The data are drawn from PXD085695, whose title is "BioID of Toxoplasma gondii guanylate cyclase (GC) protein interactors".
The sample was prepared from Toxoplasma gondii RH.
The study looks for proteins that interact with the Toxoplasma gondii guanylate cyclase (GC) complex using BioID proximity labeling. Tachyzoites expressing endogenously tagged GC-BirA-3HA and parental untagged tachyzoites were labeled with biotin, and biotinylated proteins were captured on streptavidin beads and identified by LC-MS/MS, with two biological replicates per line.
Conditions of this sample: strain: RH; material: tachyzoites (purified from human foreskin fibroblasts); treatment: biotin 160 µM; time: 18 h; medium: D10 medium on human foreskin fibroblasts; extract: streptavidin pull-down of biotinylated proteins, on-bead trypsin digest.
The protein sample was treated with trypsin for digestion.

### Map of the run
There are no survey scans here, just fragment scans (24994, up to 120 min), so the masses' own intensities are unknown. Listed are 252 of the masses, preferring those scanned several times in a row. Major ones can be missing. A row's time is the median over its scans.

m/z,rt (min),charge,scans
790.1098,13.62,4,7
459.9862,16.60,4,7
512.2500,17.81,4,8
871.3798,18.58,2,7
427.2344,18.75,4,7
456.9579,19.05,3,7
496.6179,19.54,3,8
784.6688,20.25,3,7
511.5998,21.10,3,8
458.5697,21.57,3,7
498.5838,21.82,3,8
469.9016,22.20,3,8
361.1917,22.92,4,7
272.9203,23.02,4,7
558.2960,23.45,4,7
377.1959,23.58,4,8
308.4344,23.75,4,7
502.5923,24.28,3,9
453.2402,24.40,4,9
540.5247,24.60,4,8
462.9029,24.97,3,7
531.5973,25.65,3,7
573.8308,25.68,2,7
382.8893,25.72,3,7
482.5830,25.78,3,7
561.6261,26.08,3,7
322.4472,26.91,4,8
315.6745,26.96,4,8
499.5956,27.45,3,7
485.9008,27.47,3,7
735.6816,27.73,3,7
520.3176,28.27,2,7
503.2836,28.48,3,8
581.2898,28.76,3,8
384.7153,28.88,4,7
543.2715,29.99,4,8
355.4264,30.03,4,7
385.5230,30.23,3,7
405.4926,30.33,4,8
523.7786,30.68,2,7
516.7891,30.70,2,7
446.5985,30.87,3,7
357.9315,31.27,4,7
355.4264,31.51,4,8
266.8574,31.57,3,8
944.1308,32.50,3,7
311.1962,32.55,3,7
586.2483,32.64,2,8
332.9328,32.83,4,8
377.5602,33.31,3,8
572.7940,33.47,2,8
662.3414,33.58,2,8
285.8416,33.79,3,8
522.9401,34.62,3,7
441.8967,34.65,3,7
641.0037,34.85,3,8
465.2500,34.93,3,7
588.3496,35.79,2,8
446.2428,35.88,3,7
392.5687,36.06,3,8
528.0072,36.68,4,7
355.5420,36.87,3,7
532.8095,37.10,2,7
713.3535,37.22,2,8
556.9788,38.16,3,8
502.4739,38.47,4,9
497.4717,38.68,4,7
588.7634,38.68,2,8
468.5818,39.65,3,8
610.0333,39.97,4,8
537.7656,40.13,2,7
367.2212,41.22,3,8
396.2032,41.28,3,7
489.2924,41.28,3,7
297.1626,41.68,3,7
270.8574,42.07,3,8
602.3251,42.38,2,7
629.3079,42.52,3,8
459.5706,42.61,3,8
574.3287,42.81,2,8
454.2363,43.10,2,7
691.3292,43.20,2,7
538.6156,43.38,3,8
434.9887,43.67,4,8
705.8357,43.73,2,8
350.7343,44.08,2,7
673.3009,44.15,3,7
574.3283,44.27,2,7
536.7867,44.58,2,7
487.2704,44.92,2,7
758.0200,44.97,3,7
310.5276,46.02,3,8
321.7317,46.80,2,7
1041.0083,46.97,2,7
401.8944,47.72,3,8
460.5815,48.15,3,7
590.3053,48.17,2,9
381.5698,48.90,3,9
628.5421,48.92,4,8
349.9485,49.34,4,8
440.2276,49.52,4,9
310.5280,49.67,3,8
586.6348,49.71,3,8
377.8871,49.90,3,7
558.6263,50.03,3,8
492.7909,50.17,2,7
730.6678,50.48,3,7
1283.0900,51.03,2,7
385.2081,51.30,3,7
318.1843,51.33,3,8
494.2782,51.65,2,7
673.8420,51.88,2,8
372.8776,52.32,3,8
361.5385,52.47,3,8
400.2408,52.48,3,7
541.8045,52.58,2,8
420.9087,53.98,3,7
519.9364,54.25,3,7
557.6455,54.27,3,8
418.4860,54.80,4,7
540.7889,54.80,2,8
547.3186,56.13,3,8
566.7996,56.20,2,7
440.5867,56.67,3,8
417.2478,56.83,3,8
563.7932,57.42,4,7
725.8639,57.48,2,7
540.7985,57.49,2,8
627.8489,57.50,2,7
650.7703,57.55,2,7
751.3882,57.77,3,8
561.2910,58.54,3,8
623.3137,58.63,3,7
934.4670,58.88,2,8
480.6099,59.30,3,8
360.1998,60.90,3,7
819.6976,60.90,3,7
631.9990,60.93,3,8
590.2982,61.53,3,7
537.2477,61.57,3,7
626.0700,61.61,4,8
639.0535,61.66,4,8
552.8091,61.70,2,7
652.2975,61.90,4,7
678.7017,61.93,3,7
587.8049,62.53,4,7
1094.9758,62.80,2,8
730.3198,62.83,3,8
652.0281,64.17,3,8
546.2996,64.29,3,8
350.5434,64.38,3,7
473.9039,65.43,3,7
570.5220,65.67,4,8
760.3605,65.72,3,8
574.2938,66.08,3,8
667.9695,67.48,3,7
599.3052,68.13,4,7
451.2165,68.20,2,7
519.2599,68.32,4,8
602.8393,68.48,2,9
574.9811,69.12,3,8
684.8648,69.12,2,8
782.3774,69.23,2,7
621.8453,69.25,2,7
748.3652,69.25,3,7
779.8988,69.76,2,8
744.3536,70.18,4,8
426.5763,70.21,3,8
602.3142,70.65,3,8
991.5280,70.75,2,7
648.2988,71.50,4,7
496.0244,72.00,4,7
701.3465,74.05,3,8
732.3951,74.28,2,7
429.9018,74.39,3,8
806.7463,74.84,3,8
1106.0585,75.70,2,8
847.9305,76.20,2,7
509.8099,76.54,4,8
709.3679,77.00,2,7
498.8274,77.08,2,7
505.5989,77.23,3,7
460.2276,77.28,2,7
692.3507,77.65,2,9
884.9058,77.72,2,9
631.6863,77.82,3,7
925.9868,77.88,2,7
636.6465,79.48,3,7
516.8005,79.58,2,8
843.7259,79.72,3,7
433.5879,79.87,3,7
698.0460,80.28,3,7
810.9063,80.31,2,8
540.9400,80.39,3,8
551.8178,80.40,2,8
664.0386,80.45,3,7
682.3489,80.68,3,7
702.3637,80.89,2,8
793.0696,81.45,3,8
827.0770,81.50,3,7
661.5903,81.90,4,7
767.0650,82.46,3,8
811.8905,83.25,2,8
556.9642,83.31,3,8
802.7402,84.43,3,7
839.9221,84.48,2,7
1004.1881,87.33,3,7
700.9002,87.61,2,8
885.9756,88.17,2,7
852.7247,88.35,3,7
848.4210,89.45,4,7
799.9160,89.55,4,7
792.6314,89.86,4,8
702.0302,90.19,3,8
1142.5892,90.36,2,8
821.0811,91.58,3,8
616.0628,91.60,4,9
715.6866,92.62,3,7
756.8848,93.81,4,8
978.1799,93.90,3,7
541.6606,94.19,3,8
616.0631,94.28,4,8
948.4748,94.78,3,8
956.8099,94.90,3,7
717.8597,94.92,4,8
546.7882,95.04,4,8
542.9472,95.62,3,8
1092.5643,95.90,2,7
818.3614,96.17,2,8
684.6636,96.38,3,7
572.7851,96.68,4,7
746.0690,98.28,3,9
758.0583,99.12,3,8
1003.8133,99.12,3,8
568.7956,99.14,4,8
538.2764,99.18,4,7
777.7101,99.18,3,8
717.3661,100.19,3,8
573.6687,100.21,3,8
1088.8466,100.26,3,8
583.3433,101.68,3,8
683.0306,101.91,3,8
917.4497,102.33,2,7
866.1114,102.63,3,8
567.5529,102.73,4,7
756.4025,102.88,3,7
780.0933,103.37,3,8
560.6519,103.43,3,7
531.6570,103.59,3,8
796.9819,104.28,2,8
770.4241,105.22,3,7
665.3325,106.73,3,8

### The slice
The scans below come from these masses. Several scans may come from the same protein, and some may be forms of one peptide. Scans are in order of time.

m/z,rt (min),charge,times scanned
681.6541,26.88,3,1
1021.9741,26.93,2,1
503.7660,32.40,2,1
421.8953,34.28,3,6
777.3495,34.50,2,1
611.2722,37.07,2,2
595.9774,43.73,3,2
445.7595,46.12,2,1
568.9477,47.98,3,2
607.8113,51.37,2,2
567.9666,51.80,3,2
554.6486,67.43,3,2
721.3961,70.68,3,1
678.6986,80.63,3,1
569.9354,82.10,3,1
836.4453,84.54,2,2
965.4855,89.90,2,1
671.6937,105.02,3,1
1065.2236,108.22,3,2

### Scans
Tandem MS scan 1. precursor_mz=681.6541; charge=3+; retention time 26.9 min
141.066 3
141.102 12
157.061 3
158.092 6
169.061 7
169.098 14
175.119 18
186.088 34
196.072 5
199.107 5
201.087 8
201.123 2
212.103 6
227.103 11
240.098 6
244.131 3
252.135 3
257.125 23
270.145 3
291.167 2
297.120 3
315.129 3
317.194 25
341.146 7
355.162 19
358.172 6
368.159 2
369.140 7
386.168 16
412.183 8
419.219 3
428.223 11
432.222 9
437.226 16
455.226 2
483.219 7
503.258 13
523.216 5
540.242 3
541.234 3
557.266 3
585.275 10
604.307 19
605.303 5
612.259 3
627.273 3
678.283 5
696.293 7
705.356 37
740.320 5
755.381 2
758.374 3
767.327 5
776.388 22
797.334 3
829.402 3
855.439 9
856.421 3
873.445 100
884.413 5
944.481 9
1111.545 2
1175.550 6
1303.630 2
Assigned peaks: 175.119 y1 | 317.194 y3 | 432.222 y4 | 503.258 y5 | 252.135 y5^2 | 604.307 y6 | 705.356 y7 | 776.388 y8 | 873.445 y9 | 437.226 y9^2 | 944.481 y10 | 1175.550 y13 | 1303.630 y15 | 829.402 y18^2 | 186.088 b2 | 257.125 b3 | 386.168 b4 | 483.219 b5 | 612.259 b6 | 740.320 b7 | 797.334 b8 | 758.374 y8-18 | 855.439 y9-18 | 856.421 y9-17 | 428.223 y9-18^2 | 169.061 b2-17 | 240.098 b3-17 | 368.159 b4-18 | 369.140 b4-17 | 158.092 a2 | 358.172 a4 | 455.226 a5 | 141.102 internal-AP-28 | 169.098 internal-AP | 199.107 internal-EP-28 | 201.087 internal-AE | 227.103 internal-EP | 270.145 internal-PAT | 297.120 internal-NAE-18 | 315.129 internal-NAE | 355.162 internal-PEQ | 412.183 internal-NAEP | 540.242 internal-PEQGAG
Ranked matches:
1. ANAEPEQGAGSSAPATTADAAR	confident, 99%

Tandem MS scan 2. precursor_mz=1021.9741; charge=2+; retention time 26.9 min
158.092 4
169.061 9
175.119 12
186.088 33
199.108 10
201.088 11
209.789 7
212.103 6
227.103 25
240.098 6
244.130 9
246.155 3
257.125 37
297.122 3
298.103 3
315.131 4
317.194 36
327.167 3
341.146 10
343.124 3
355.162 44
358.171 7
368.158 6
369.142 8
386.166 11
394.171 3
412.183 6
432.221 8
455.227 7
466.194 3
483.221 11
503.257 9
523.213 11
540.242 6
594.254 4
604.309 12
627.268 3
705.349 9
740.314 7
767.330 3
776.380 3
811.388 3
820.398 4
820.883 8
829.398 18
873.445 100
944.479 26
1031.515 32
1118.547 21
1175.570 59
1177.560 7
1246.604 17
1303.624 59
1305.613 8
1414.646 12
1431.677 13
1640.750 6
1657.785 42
The same neutral mass as scan 1, at another charge and at about the same time. The peaks in common include that scan's y5, y6, y7, y9, y10, y13, y15 and y18^2.
Assigned peaks: 175.119 y1 | 246.155 y2 | 317.194 y3 | 432.221 y4 | 503.257 y5 | 604.309 y6 | 705.349 y7 | 873.445 y9 | 944.479 y10 | 1031.515 y11 | 1118.547 y12 | 1175.570 y13 | 1246.604 y14 | 1303.624 y15 | 1431.677 y16 | 1657.785 y18 | 829.398 y18^2 | 186.088 b2 | 257.125 b3 | 386.166 b4 | 483.221 b5 | 740.314 b7 | 1414.646 y16-17 | 1640.750 y18-17 | 820.398 y18-18^2 | 820.883 y18-17^2 | 169.061 b2-17 | 240.098 b3-17 | 368.158 b4-18 | 369.142 b4-17 | 466.194 b5-17 | 594.254 b6-18 | 158.092 a2 | 358.171 a4 | 455.227 a5 | 199.108 internal-EP-28 | 201.088 internal-AE | 227.103 internal-EP | 297.122 internal-NAE-18 | 315.131 internal-NAE | 327.167 internal-SAPA | 355.162 internal-PEQ | 412.183 internal-NAEP | 540.242 internal-PEQGAG
Ranked matches:
1. ANAEPEQGAGSSAPATTADAAR	confident, 99%

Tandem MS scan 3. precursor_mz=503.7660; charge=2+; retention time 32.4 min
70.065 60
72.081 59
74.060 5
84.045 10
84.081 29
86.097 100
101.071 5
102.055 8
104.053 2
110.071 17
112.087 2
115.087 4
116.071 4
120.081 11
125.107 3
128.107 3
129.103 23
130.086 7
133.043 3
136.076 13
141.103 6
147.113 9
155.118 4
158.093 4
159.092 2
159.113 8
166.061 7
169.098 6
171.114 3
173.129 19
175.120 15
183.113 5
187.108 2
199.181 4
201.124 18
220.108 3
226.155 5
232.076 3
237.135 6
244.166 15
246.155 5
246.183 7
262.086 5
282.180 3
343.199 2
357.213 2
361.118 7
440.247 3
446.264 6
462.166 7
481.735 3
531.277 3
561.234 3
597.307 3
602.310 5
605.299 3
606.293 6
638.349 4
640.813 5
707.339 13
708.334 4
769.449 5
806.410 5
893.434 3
Assigned peaks: 147.113 y1 | 246.183 y2 | 446.264 y4 | 606.293 y5 | 707.339 y6 | 806.410 y7 | 893.434 y8 | 201.124 b2 | 129.103 y1-18 | 130.086 y1-17 | 357.213 y3-18 | 183.113 b2-18 | 282.180 b3-18 | 173.129 a2 | 159.113 internal-SV-28 | 169.098 internal-SV-18 | 187.108 internal-SV | 232.076 internal-C[Carbamidomethyl]A | 262.086 internal-TC[Carbamidomethyl] | 361.118 internal-C[Carbamidomethyl]AE | 462.166 internal-TC[Carbamidomethyl]AE | 72.081 imm(V) | 74.060 imm(T) | 84.045 imm(E-18) | 84.081 imm(K-17) | 86.097 imm(L/I) | 102.055 imm(E) | 133.043 imm(C(cam))
Ranked matches:
1. LSVTC[Carbamidomethyl]AEVK	confident, 99%

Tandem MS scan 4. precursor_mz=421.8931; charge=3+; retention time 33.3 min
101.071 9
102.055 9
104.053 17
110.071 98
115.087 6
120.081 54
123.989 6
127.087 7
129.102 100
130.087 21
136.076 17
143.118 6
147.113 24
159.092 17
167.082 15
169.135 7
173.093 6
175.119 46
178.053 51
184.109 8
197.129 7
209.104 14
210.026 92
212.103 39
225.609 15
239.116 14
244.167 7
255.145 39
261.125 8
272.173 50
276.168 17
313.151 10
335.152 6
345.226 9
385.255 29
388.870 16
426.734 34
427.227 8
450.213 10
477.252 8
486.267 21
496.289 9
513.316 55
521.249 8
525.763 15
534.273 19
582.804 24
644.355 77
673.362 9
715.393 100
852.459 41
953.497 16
Assigned peaks: 175.119 y1 | 272.173 y2 | 385.255 y3 | 513.316 y4 | 644.355 y5 | 715.393 y6 | 852.459 y7 | 426.734 y7^2 | 953.497 y8 | 477.252 y8^2 | 534.273 y9^2 | 582.804 y10^2 | 388.870 y10^3 | 197.129 b2 | 255.145 y2-17 | 496.289 y4-17 | 525.763 y9-17^2 | 169.135 a2 | 184.109 internal-PN-28 | 209.104 internal-HA | 212.103 internal-PN | 239.116 internal-TH | 313.151 internal-PNT | 450.213 internal-PNTH | 521.249 internal-PNTHA | 101.071 imm(Q) | 104.053 imm(M) | 110.071 imm(H)
Ranked matches:
1. VPNTHAMQLPR	confident, 99%

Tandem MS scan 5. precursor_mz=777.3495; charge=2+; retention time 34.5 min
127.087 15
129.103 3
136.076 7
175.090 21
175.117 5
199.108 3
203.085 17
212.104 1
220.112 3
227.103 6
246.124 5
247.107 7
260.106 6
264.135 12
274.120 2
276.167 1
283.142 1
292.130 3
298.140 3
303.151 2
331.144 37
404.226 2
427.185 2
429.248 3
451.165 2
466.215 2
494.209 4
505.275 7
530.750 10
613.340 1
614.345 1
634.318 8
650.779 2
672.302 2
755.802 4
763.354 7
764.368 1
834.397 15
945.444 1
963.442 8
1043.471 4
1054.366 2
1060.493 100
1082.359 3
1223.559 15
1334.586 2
Assigned peaks: 175.117 y1 | 276.167 y2 | 404.226 y3 | 505.275 y4 | 634.318 y5 | 763.354 y6 | 834.397 y7 | 963.442 y8 | 1060.493 y9 | 530.750 y9^2 | 1223.559 y10 | 203.085 b2 | 331.144 b3 | 494.209 b4 | 1043.471 y9-17 | 1334.586 y11-17 | 175.090 a2 | 303.151 a3 | 466.215 a4 | 199.108 internal-PE-28 | 227.103 internal-PE | 260.106 internal-MQ | 264.135 internal-QY-28 | 292.130 internal-QY | 298.140 internal-PEA | 427.185 internal-PEAE | 136.076 imm(Y)
Ranked matches:
1. AMQYPEAEETQTR	confident, 99%

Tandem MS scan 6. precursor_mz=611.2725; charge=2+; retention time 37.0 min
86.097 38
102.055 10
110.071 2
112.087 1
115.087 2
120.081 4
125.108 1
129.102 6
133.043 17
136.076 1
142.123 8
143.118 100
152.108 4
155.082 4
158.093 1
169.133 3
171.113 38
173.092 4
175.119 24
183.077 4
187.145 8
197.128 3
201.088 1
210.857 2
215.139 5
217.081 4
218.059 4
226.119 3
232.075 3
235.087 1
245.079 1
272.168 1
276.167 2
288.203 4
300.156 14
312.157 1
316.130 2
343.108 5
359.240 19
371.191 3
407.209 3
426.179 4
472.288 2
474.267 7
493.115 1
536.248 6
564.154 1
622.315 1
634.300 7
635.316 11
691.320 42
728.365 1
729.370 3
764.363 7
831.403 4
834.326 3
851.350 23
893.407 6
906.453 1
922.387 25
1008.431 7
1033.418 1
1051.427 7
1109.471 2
Assigned peaks: 175.119 y1 | 288.203 y2 | 359.240 y3 | 474.267 y4 | 634.300 y5 | 691.320 y6 | 851.350 y7 | 426.179 y7^2 | 922.387 y8 | 1051.427 y9 | 171.113 b2 | 300.156 b3 | 371.191 b4 | 158.093 y1-17 | 834.326 y7-17 | 1033.418 y9-18 | 143.118 a2 | 173.092 internal-EA-28 | 183.077 internal-EA-18 | 201.088 internal-EA | 218.059 internal-C[Carbamidomethyl]G | 232.075 internal-AC[Carbamidomethyl] | 493.115 internal-C[Carbamidomethyl]GC[Carbamidomethyl]D | 86.097 imm(L/I) | 102.055 imm(E) | 112.087 imm(R-17) | 133.043 imm(C(cam))
Ranked matches:
1. GIEAC[Carbamidomethyl]GC[Carbamidomethyl]DALR	confident, 99%
Looks chimeric with: LTDEEVEMTR, 2+, precursor 611.79. Ions: 215.139 b2 | 276.167 y2 | 407.209 y3 | 536.248 y4 | 635.316 y5 | 764.363 y6 | 893.407 y7 | 1008.431 y8

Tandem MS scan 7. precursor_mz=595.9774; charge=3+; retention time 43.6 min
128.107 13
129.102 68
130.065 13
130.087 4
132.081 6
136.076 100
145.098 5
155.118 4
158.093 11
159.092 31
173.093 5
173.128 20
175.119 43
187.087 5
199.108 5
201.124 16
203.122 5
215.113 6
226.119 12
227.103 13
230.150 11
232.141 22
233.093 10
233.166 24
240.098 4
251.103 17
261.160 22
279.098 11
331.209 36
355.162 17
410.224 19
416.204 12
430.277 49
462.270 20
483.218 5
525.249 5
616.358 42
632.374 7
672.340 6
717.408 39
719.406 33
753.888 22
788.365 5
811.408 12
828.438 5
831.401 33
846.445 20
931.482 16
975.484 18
Assigned peaks: 175.119 y1 | 232.141 y2 | 331.209 y3 | 430.277 y4 | 616.358 y5 | 717.408 y6 | 846.445 y7 | 975.484 y8 | 201.124 b2 | 158.093 y1-17 | 215.113 y2-17 | 828.438 y7-18 | 173.128 a2 | 355.162 internal-PEQ | 483.218 internal-PEQQ | 159.092 imm(W)
Ranked matches:
1. VTKPEQQEETWVVGR	confident, 99%

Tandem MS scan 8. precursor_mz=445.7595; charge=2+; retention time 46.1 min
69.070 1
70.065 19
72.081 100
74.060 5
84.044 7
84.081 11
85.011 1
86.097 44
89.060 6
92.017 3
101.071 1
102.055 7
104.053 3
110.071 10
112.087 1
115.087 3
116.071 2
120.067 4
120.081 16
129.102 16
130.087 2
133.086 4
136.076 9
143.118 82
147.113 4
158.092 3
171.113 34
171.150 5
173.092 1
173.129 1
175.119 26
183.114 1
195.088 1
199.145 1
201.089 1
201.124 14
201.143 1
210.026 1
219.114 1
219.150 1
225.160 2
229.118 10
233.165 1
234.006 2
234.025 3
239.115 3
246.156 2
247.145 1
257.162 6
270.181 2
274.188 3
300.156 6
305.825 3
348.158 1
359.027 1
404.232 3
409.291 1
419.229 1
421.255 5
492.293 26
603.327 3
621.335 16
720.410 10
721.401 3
Assigned peaks: 175.119 y1 | 274.188 y2 | 421.255 y3 | 492.293 y4 | 621.335 y5 | 720.410 y6 | 171.113 b2 | 270.181 b3 | 158.092 y1-17 | 257.162 y2-17 | 404.232 y3-17 | 603.327 y5-18 | 143.118 a2 | 171.150 internal-VV-28 | 173.092 internal-EA-28 | 199.145 internal-VV | 201.089 internal-EA | 201.124 internal-VE-28 | 219.114 internal-AF | 219.150 internal-FV-28 | 229.118 internal-VE | 247.145 internal-FV | 300.156 internal-VEA | 348.158 internal-EAF | 72.081 imm(V) | 84.044 imm(E-18) | 102.055 imm(E) | 112.087 imm(R-17) | 120.081 imm(F)
Ranked matches:
1. AVVEAFVR	confident, 99%

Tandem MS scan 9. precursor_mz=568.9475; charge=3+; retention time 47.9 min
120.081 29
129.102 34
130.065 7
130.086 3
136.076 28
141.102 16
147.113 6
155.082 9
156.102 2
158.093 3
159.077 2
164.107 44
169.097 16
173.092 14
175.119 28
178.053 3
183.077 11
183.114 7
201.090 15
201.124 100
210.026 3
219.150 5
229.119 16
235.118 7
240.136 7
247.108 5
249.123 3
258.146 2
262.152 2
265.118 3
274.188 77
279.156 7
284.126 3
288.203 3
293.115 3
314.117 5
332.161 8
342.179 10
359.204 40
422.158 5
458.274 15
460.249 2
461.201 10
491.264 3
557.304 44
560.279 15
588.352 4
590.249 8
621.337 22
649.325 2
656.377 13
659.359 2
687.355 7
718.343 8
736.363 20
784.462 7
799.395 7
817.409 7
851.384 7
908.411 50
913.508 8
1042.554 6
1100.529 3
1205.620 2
Assigned peaks: 175.119 y1 | 274.188 y2 | 460.249 y4 | 557.304 y5 | 279.156 y5^2 | 656.377 y6 | 784.462 y7 | 913.508 y8 | 1042.554 y9 | 1205.620 y10 | 687.355 y12^2 | 201.090 b2 | 158.093 y1-17 | 183.077 b2-18 | 314.117 b3-18 | 173.092 a2 | 284.126 internal-PAD | 332.161 internal-PAY | 422.158 internal-YEE | 461.201 internal-PAYE | 590.249 internal-PAYEE | 718.343 internal-PAYEEK | 136.076 imm(Y)
Ranked matches:
1. EAMPAYEEKVPADVR	confident, 99%
Looks chimeric with: DLGDDYVPSR, 2+, precursor 568.77. Ions: 229.119 b2 | 262.152 y2 | 359.204 y3 | 458.274 y4 | 621.337 y5 | 736.363 y6 | 851.384 y7 | 908.411 y8

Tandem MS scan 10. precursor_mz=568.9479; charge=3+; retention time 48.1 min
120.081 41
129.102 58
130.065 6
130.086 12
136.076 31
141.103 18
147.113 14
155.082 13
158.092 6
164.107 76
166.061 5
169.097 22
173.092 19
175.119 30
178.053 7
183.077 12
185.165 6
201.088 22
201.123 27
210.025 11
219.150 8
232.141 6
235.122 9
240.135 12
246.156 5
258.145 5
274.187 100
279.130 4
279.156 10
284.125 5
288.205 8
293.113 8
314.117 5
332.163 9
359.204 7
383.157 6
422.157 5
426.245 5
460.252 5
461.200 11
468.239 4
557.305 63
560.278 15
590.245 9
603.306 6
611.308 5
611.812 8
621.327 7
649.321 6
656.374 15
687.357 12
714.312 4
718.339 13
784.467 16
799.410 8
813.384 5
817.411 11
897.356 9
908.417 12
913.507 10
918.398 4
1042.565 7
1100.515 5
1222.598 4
The same precursor as scan 9 and at about the same time. The peaks in common include that scan's y2, y4, y5, y5^2, y6, y7, y8 and y12^2.
Assigned peaks: 175.119 y1 | 274.187 y2 | 460.252 y4 | 557.305 y5 | 279.156 y5^2 | 656.374 y6 | 784.467 y7 | 913.507 y8 | 687.357 y12^2 | 201.088 b2 | 158.092 y1-17 | 183.077 b2-18 | 314.117 b3-18 | 173.092 a2 | 284.125 internal-PAD | 332.163 internal-PAY | 422.157 internal-YEE | 590.245 internal-PAYEE | 718.339 internal-PAYEEK | 136.076 imm(Y)
Ranked matches:
1. EAMPAYEEKVPADVR	confident, 99%

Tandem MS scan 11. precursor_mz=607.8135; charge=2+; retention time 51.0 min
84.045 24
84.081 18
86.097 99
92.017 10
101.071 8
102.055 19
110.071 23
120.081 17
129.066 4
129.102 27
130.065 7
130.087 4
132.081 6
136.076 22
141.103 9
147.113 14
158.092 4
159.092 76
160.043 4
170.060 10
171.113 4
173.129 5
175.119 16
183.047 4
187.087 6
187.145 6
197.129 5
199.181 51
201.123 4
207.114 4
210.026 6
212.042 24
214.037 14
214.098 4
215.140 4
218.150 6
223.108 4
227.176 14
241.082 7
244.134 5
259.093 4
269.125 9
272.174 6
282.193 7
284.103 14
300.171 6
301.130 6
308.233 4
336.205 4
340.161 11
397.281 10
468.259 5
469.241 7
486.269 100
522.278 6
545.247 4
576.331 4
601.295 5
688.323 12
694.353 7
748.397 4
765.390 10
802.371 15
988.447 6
Assigned peaks: 147.113 y1 | 218.150 y2 | 486.269 y5 | 601.295 y6 | 688.323 y7 | 802.371 y8 | 988.447 y9 | 227.176 b2 | 129.102 y1-18 | 130.087 y1-17 | 201.123 y2-17 | 469.241 y5-17 | 199.181 a2 | 269.125 internal-PGN | 272.174 internal-LW-28 | 300.171 internal-LW | 301.130 internal-WN | 340.161 internal-PGNA | 84.081 imm(K-17) | 86.097 imm(L/I) | 159.092 imm(W)
Ranked matches:
1. LLWNSDPGNAK	confident, 99%

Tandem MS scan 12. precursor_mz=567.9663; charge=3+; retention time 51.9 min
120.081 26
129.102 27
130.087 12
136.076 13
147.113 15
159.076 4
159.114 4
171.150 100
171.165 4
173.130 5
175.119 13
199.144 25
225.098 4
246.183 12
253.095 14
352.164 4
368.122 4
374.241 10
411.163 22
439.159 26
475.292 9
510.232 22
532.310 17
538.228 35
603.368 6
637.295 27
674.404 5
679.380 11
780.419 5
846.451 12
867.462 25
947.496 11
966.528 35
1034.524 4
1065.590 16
Assigned peaks: 147.113 y1 | 246.183 y2 | 159.114 y3^2 | 374.241 y4 | 475.292 y5 | 532.310 y6 | 679.380 y7 | 780.419 y8 | 867.462 y9 | 966.528 y10 | 1065.590 y11 | 199.144 b2 | 637.295 b6 | 129.102 y1-18 | 130.087 y1-17 | 171.150 a2 | 159.076 internal-GT | 225.098 internal-DH-28 | 253.095 internal-DH | 352.164 internal-DHV | 368.122 internal-DDH | 439.159 internal-ADDH | 120.081 imm(F)
Ranked matches:
1. VVADDHVVSTFGTGAVK	confident, 99%
Looks chimeric with: VSTGDAMILAR, 2+, precursor 567.30. Ions: 175.119 y1 | 603.368 y5 | 674.404 y6 | 846.451 y8 | 947.496 y9

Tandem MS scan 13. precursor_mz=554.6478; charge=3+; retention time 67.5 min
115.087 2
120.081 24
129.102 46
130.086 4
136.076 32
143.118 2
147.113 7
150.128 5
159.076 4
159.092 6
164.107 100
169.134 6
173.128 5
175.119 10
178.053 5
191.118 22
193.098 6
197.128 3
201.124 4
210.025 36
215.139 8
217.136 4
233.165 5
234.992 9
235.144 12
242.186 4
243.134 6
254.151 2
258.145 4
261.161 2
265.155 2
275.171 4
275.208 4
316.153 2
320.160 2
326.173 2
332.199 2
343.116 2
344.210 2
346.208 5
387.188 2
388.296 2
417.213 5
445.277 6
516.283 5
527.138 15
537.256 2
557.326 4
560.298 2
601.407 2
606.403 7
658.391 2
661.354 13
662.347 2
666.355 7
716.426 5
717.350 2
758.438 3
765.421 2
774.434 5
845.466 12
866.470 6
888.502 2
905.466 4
Assigned peaks: 147.113 y1 | 275.171 y2 | 346.208 y3 | 445.277 y4 | 560.298 y5 | 661.354 y6 | 774.434 y7 | 905.466 y8 | 662.347 y12^2 | 242.186 b2 | 658.391 b6 | 888.502 b8 | 129.102 y1-18 | 130.086 y1-17 | 258.145 y2-17 | 136.076 imm(Y)
Ranked matches:
1. IKPVGYVMITDVAQK	confident, 99%

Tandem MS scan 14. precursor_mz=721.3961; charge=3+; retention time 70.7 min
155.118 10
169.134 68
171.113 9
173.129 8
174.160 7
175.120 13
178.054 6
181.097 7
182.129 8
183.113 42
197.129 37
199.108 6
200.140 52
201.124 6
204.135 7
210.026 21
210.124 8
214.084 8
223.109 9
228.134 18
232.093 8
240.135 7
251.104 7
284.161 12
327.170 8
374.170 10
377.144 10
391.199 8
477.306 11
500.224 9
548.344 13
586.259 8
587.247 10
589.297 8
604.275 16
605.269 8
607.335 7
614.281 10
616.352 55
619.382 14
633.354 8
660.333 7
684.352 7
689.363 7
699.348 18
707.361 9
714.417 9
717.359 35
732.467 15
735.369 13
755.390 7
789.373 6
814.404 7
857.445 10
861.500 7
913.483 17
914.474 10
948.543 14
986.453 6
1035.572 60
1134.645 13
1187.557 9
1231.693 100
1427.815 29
Assigned peaks: 477.306 y4 | 548.344 y5 | 619.382 y6 | 732.467 y7 | 861.500 y8 | 948.543 y9 | 1035.572 y10 | 1134.645 y11 | 1231.693 y12 | 616.352 y12^2 | 1427.815 y14 | 714.417 y14^2 | 228.134 b2 | 391.199 b3 | 735.369 b7 | 210.124 b2-18 | 374.170 b3-17 | 604.275 b6-18 | 605.269 b6-17 | 717.359 b7-18 | 814.404 b8-18 | 913.483 b9-18 | 914.474 b9-17 | 200.140 a2 | 169.134 internal-PV-28 | 173.129 internal-SL-28 | 183.113 internal-SL-18 | 197.129 internal-PV | 201.124 internal-SL | 214.084 internal-SGS-18 | 223.109 internal-YS-28 | 232.093 internal-SGS | 251.104 internal-YS | 284.161 internal-PVS
Ranked matches:
1. QVYSGSLPVPVSSELAATTKK	confident, 99%

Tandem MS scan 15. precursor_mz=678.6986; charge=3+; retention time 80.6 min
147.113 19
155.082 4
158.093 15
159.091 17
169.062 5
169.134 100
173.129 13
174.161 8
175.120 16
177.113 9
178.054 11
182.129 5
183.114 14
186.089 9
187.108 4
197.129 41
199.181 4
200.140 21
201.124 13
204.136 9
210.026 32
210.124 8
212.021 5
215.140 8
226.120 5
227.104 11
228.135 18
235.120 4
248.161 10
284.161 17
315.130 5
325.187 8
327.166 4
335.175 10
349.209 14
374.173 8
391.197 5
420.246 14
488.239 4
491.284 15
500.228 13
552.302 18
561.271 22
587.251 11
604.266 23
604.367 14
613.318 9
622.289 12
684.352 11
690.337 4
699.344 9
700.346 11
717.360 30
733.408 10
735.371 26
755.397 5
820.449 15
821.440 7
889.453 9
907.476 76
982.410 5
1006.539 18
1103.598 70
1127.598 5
Relative to scan 14, this peptide measures about 128.09 Da lighter. The peaks in common include that scan's b2, b3 and b7. Shifted by that mass: that scan's y4 to 349.209 (y3 here), y5 to 420.246 (y4 here), y6 to 491.284 (y5 here), y7 to 604.367 (y6 here), y8 to 733.408 (y7 here).
Assigned peaks: 147.113 y1 | 248.161 y2 | 349.209 y3 | 420.246 y4 | 491.284 y5 | 604.367 y6 | 733.408 y7 | 820.449 y8 | 907.476 y9 | 1006.539 y10 | 1103.598 y11 | 552.302 y11^2 | 228.135 b2 | 391.197 b3 | 622.289 b6 | 735.371 b7 | 210.124 b2-18 | 374.173 b3-17 | 717.360 b7-18 | 200.140 a2 | 169.134 internal-PV-28 | 173.129 internal-SL-28 | 183.114 internal-SL-18 | 187.108 internal-VS | 197.129 internal-PV | 201.124 internal-SL | 284.161 internal-PVS | 613.318 internal-PVSSEL
Ranked matches:
1. QVYSGSLPVPVSSELAATTK	confident, 99%

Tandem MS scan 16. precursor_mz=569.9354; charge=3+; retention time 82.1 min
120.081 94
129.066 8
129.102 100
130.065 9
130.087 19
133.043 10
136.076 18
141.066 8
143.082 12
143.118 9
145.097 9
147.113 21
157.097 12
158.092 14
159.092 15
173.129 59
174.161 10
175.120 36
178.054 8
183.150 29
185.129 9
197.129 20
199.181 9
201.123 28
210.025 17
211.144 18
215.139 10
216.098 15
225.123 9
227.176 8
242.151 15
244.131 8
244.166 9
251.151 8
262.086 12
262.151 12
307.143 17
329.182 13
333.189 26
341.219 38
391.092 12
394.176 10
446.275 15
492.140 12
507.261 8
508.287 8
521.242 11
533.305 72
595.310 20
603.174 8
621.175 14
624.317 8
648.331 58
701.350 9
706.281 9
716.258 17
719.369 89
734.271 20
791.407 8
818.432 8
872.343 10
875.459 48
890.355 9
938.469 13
Assigned peaks: 175.120 y1 | 262.151 y2 | 333.189 y3 | 446.275 y4 | 533.305 y5 | 648.331 y6 | 719.369 y7 | 818.432 y8 | 875.459 y9 | 262.086 b2 | 492.140 b4 | 734.271 b6 | 890.355 b8 | 158.092 y1-17 | 603.174 b5-18 | 716.258 b6-18 | 872.343 b8-18 | 391.092 internal-C[Carbamidomethyl]DD | 133.043 imm(C(cam))
Ranked matches:
1. TC[Carbamidomethyl]DDELVGVADSLASR	confident, 99%

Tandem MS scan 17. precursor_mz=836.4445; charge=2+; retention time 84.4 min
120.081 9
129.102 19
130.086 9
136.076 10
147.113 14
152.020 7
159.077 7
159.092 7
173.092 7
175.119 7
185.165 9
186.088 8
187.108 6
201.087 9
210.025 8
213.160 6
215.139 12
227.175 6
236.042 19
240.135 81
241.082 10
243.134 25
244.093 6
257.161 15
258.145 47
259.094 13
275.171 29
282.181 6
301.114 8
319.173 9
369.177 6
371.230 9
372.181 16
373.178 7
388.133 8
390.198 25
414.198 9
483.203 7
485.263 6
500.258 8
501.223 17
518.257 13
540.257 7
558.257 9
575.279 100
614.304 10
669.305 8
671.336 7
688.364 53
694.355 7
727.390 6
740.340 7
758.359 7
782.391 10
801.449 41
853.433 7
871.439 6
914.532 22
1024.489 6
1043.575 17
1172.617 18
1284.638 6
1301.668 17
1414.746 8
Assigned peaks: 147.113 y1 | 275.171 y2 | 390.198 y3 | 518.257 y4 | 575.279 y5 | 688.364 y6 | 801.449 y7 | 914.532 y8 | 1043.575 y9 | 1172.617 y10 | 1301.668 y11 | 1414.746 y12 | 159.077 b2 | 258.145 b3 | 371.230 b4 | 758.359 b7 | 871.439 b8 | 129.102 y1-18 | 130.086 y1-17 | 257.161 y2-18 | 558.257 y5-17 | 671.336 y6-17 | 1284.638 y11-17 | 240.135 b3-18 | 740.340 b7-18 | 853.433 b8-18 | 185.165 internal-VL-28 | 186.088 internal-GQ | 187.108 internal-SV | 213.160 internal-VL | 215.139 internal-LE-28 | 227.175 internal-LL | 241.082 internal-EE-18 | 243.134 internal-LE | 244.093 internal-QD | 259.094 internal-EE | 301.114 internal-GQD | 388.133 internal-EEE | 414.198 internal-LGQD | 485.263 internal-EELL | 501.223 internal-LEEE
Ranked matches:
1. ASVLEEELLLGQDQK	confident, 99%

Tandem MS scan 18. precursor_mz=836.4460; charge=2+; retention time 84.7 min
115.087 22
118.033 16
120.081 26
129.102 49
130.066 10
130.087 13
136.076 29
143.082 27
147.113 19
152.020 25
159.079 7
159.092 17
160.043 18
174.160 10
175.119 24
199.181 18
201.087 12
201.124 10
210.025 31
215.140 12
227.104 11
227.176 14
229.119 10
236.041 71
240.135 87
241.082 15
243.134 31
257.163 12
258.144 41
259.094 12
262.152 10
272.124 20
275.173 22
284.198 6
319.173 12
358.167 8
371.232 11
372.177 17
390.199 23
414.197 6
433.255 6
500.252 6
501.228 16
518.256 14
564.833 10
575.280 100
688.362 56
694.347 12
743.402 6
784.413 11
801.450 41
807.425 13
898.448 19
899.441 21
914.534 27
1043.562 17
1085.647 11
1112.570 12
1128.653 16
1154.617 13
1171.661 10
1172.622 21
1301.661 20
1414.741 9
The same precursor as scan 17 and at about the same time. Recurring here: scan 17's y5, y6, y7, y8, y9, y10, y11 and y12.
Assigned peaks: 147.113 y1 | 275.173 y2 | 390.199 y3 | 518.256 y4 | 575.280 y5 | 688.362 y6 | 801.450 y7 | 914.534 y8 | 1043.562 y9 | 1172.622 y10 | 1301.661 y11 | 1414.741 y12 | 159.079 b2 | 258.144 b3 | 371.232 b4 | 1154.617 b11 | 129.102 y1-18 | 130.087 y1-17 | 257.163 y2-18 | 500.252 y4-18 | 501.228 y4-17 | 784.413 y7-17 | 240.135 b3-18 | 199.181 internal-LL-28 | 215.140 internal-LE-28 | 227.176 internal-LL | 241.082 internal-EE-18 | 243.134 internal-LE | 259.094 internal-EE | 284.198 internal-LLG | 372.177 internal-LEE | 414.197 internal-LGQD
Ranked matches:
1. ASVLEEELLLGQDQK	confident, 99%

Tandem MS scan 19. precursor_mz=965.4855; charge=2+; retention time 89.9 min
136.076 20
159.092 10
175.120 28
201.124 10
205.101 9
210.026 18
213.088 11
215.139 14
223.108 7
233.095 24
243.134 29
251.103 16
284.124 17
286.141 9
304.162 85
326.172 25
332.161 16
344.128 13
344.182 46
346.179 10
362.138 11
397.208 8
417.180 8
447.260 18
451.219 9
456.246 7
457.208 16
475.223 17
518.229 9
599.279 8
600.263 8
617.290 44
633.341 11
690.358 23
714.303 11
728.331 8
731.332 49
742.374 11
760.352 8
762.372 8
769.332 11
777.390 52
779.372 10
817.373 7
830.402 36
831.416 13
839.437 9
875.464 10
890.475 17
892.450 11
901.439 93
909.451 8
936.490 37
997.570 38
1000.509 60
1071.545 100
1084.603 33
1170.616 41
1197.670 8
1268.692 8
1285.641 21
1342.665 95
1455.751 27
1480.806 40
Assigned peaks: 175.120 y1 | 304.162 y2 | 617.290 y5 | 731.332 y6 | 830.402 y7 | 901.439 y8 | 1000.509 y9 | 1071.545 y10 | 1170.616 y11 | 1285.641 y12 | 1342.665 y13 | 1455.751 y14 | 243.134 b2 | 344.182 b3 | 475.223 b4 | 760.352 b7 | 599.279 y5-18 | 600.263 y5-17 | 714.303 y6-17 | 326.172 b3-18 | 457.208 b4-18 | 215.139 a2 | 205.101 internal-TM-28 | 233.095 internal-TM | 286.141 internal-LGD | 344.128 internal-ETM-18 | 346.179 internal-TML | 362.138 internal-ETM | 417.180 internal-MLGD
Ranked matches:
1. IETMLGDVAVAVNPTDER	confident, 99%

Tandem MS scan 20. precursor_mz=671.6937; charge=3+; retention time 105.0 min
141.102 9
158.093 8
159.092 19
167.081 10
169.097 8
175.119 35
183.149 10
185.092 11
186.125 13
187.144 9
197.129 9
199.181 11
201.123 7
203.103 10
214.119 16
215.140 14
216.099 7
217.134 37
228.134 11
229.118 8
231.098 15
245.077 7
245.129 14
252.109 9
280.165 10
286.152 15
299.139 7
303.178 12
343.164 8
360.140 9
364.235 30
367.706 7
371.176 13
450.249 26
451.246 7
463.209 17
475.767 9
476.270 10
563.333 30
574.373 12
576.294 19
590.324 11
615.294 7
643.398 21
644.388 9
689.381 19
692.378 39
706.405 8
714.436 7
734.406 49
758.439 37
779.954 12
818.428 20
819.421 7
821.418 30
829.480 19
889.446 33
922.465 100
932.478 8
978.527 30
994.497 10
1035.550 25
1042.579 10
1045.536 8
Assigned peaks: 175.119 y1 | 303.178 y2 | 450.249 y3 | 563.333 y4 | 692.378 y5 | 821.418 y6 | 922.465 y7 | 1035.550 y8 | 364.235 b3 | 574.373 b5 | 734.406 b6 | 367.706 b6^2 | 978.527 b8 | 158.093 y1-17 | 286.152 y2-17 | 199.181 a2 | 706.405 a6 | 187.144 internal-IT-28 | 197.129 internal-IT-18 | 203.103 internal-TE-28 | 215.140 internal-IT | 217.134 internal-PF-28 | 231.098 internal-TE | 245.129 internal-PF | 360.140 internal-TEE | 371.176 internal-PLC[Carbamidomethyl] | 615.294 internal-PLC[Carbamidomethyl]PF
Ranked matches:
1. LLHPLC[Carbamidomethyl]PFITEELFQR	confident, 99%

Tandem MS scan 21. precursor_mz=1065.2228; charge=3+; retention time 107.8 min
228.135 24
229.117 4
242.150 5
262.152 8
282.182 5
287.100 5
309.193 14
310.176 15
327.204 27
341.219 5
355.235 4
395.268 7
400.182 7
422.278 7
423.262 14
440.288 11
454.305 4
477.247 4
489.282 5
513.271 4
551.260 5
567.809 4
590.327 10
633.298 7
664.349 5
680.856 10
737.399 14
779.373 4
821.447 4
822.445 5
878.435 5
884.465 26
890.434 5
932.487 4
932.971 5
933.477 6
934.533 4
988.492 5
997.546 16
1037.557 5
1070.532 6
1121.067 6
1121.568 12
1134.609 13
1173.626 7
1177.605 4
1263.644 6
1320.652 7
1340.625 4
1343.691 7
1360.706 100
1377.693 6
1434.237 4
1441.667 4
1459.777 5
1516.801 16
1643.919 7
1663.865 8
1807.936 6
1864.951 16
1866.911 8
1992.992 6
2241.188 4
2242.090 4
Assigned peaks: none
Ranked matches: no confident match
Part of the spectrum fits: QVVLLGNDITFQGGSFGVPEHLFFTQVSR, 3+, precursor 1064.89. Ions: 228.135 b2 | 262.152 y2 | 327.204 b3 | 440.288 b4 | 590.327 y5 | 737.399 y6 | 884.465 y7 | 997.546 y8 | 1134.609 y9 | 1263.644 y10 | 1360.706 y11 | 1459.777 y12 | 1663.865 y14 | 1992.992 y18

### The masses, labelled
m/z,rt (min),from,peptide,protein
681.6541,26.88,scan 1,ANAEPEQGAGSSAPATTADAAR,"26S proteasome non-ATPase regulatory subunit,putative (A0A0F7V7L5)"
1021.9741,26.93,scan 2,ANAEPEQGAGSSAPATTADAAR,"26S proteasome non-ATPase regulatory subunit,putative (A0A0F7V7L5)"
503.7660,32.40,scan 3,LSVTC[Carbamidomethyl]AEVK,valine--tRNA ligase (A0A0F7UQB9)
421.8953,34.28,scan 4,VPNTHAMQLPR,valine--tRNA ligase (A0A0F7UQB9)
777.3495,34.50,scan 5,AMQYPEAEETQTR,"26S proteasome non-ATPase regulatory subunit,putative (A0A0F7V7L5)"
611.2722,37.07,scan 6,GIEAC[Carbamidomethyl]GC[Carbamidomethyl]DALR,valine--tRNA ligase (A0A0F7UQB9)
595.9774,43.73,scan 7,VTKPEQQEETWVVGR,valine--tRNA ligase (A0A0F7UQB9)
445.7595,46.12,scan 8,AVVEAFVR,valine--tRNA ligase (A0A0F7UQB9)
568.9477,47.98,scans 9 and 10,EAMPAYEEKVPADVR,valine--tRNA ligase (A0A0F7UQB9)
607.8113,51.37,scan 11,LLWNSDPGNAK,"26S proteasome non-ATPase regulatory subunit,putative (A0A0F7V7L5)"
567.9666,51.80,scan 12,VVADDHVVSTFGTGAVK,valine--tRNA ligase (A0A0F7UQB9)
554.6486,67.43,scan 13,IKPVGYVMITDVAQK,valine--tRNA ligase (A0A0F7UQB9)
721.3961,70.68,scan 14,QVYSGSLPVPVSSELAATTKK,valine--tRNA ligase (A0A0F7UQB9)
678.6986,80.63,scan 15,QVYSGSLPVPVSSELAATTK,valine--tRNA ligase (A0A0F7UQB9)
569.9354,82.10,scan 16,TC[Carbamidomethyl]DDELVGVADSLASR,Protein SEY1 homolog (A0A125YGV4)
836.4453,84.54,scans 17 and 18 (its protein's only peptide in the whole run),ASVLEEELLLGQDQK,"Fatty acyl-CoA desaturase, putative (A0A125YNX2) (rests on one peptide)"
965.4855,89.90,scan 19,IETMLGDVAVAVNPTDER,valine--tRNA ligase (A0A0F7UQB9)
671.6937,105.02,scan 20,LLHPLC[Carbamidomethyl]PFITEELFQR,valine--tRNA ligase (A0A0F7UQB9)
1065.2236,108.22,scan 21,unknown,-

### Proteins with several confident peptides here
- Scans 1, 2, 5 and 11: 3 peptides of 26S proteasome non-ATPase regulatory subunit,putative (BN1205_085340, A0A0F7V7L5). These scans cover residues 583-615 and 1022-1034 of its 1066 residues.
- Scans 3, 4, 6, 7, 8, 9, 10, 12, 13, 14, 15, 19 and 20: 12 peptides of valine--tRNA ligase (BN1205_056570, A0A0F7UQB9). These scans cover residues 202-222, 343-350, 424-441, 462-478, 541-551, 625-639, 795-805, 910-918, 992-1007, 1062-1076 and 1165-1179 of its 1209 residues.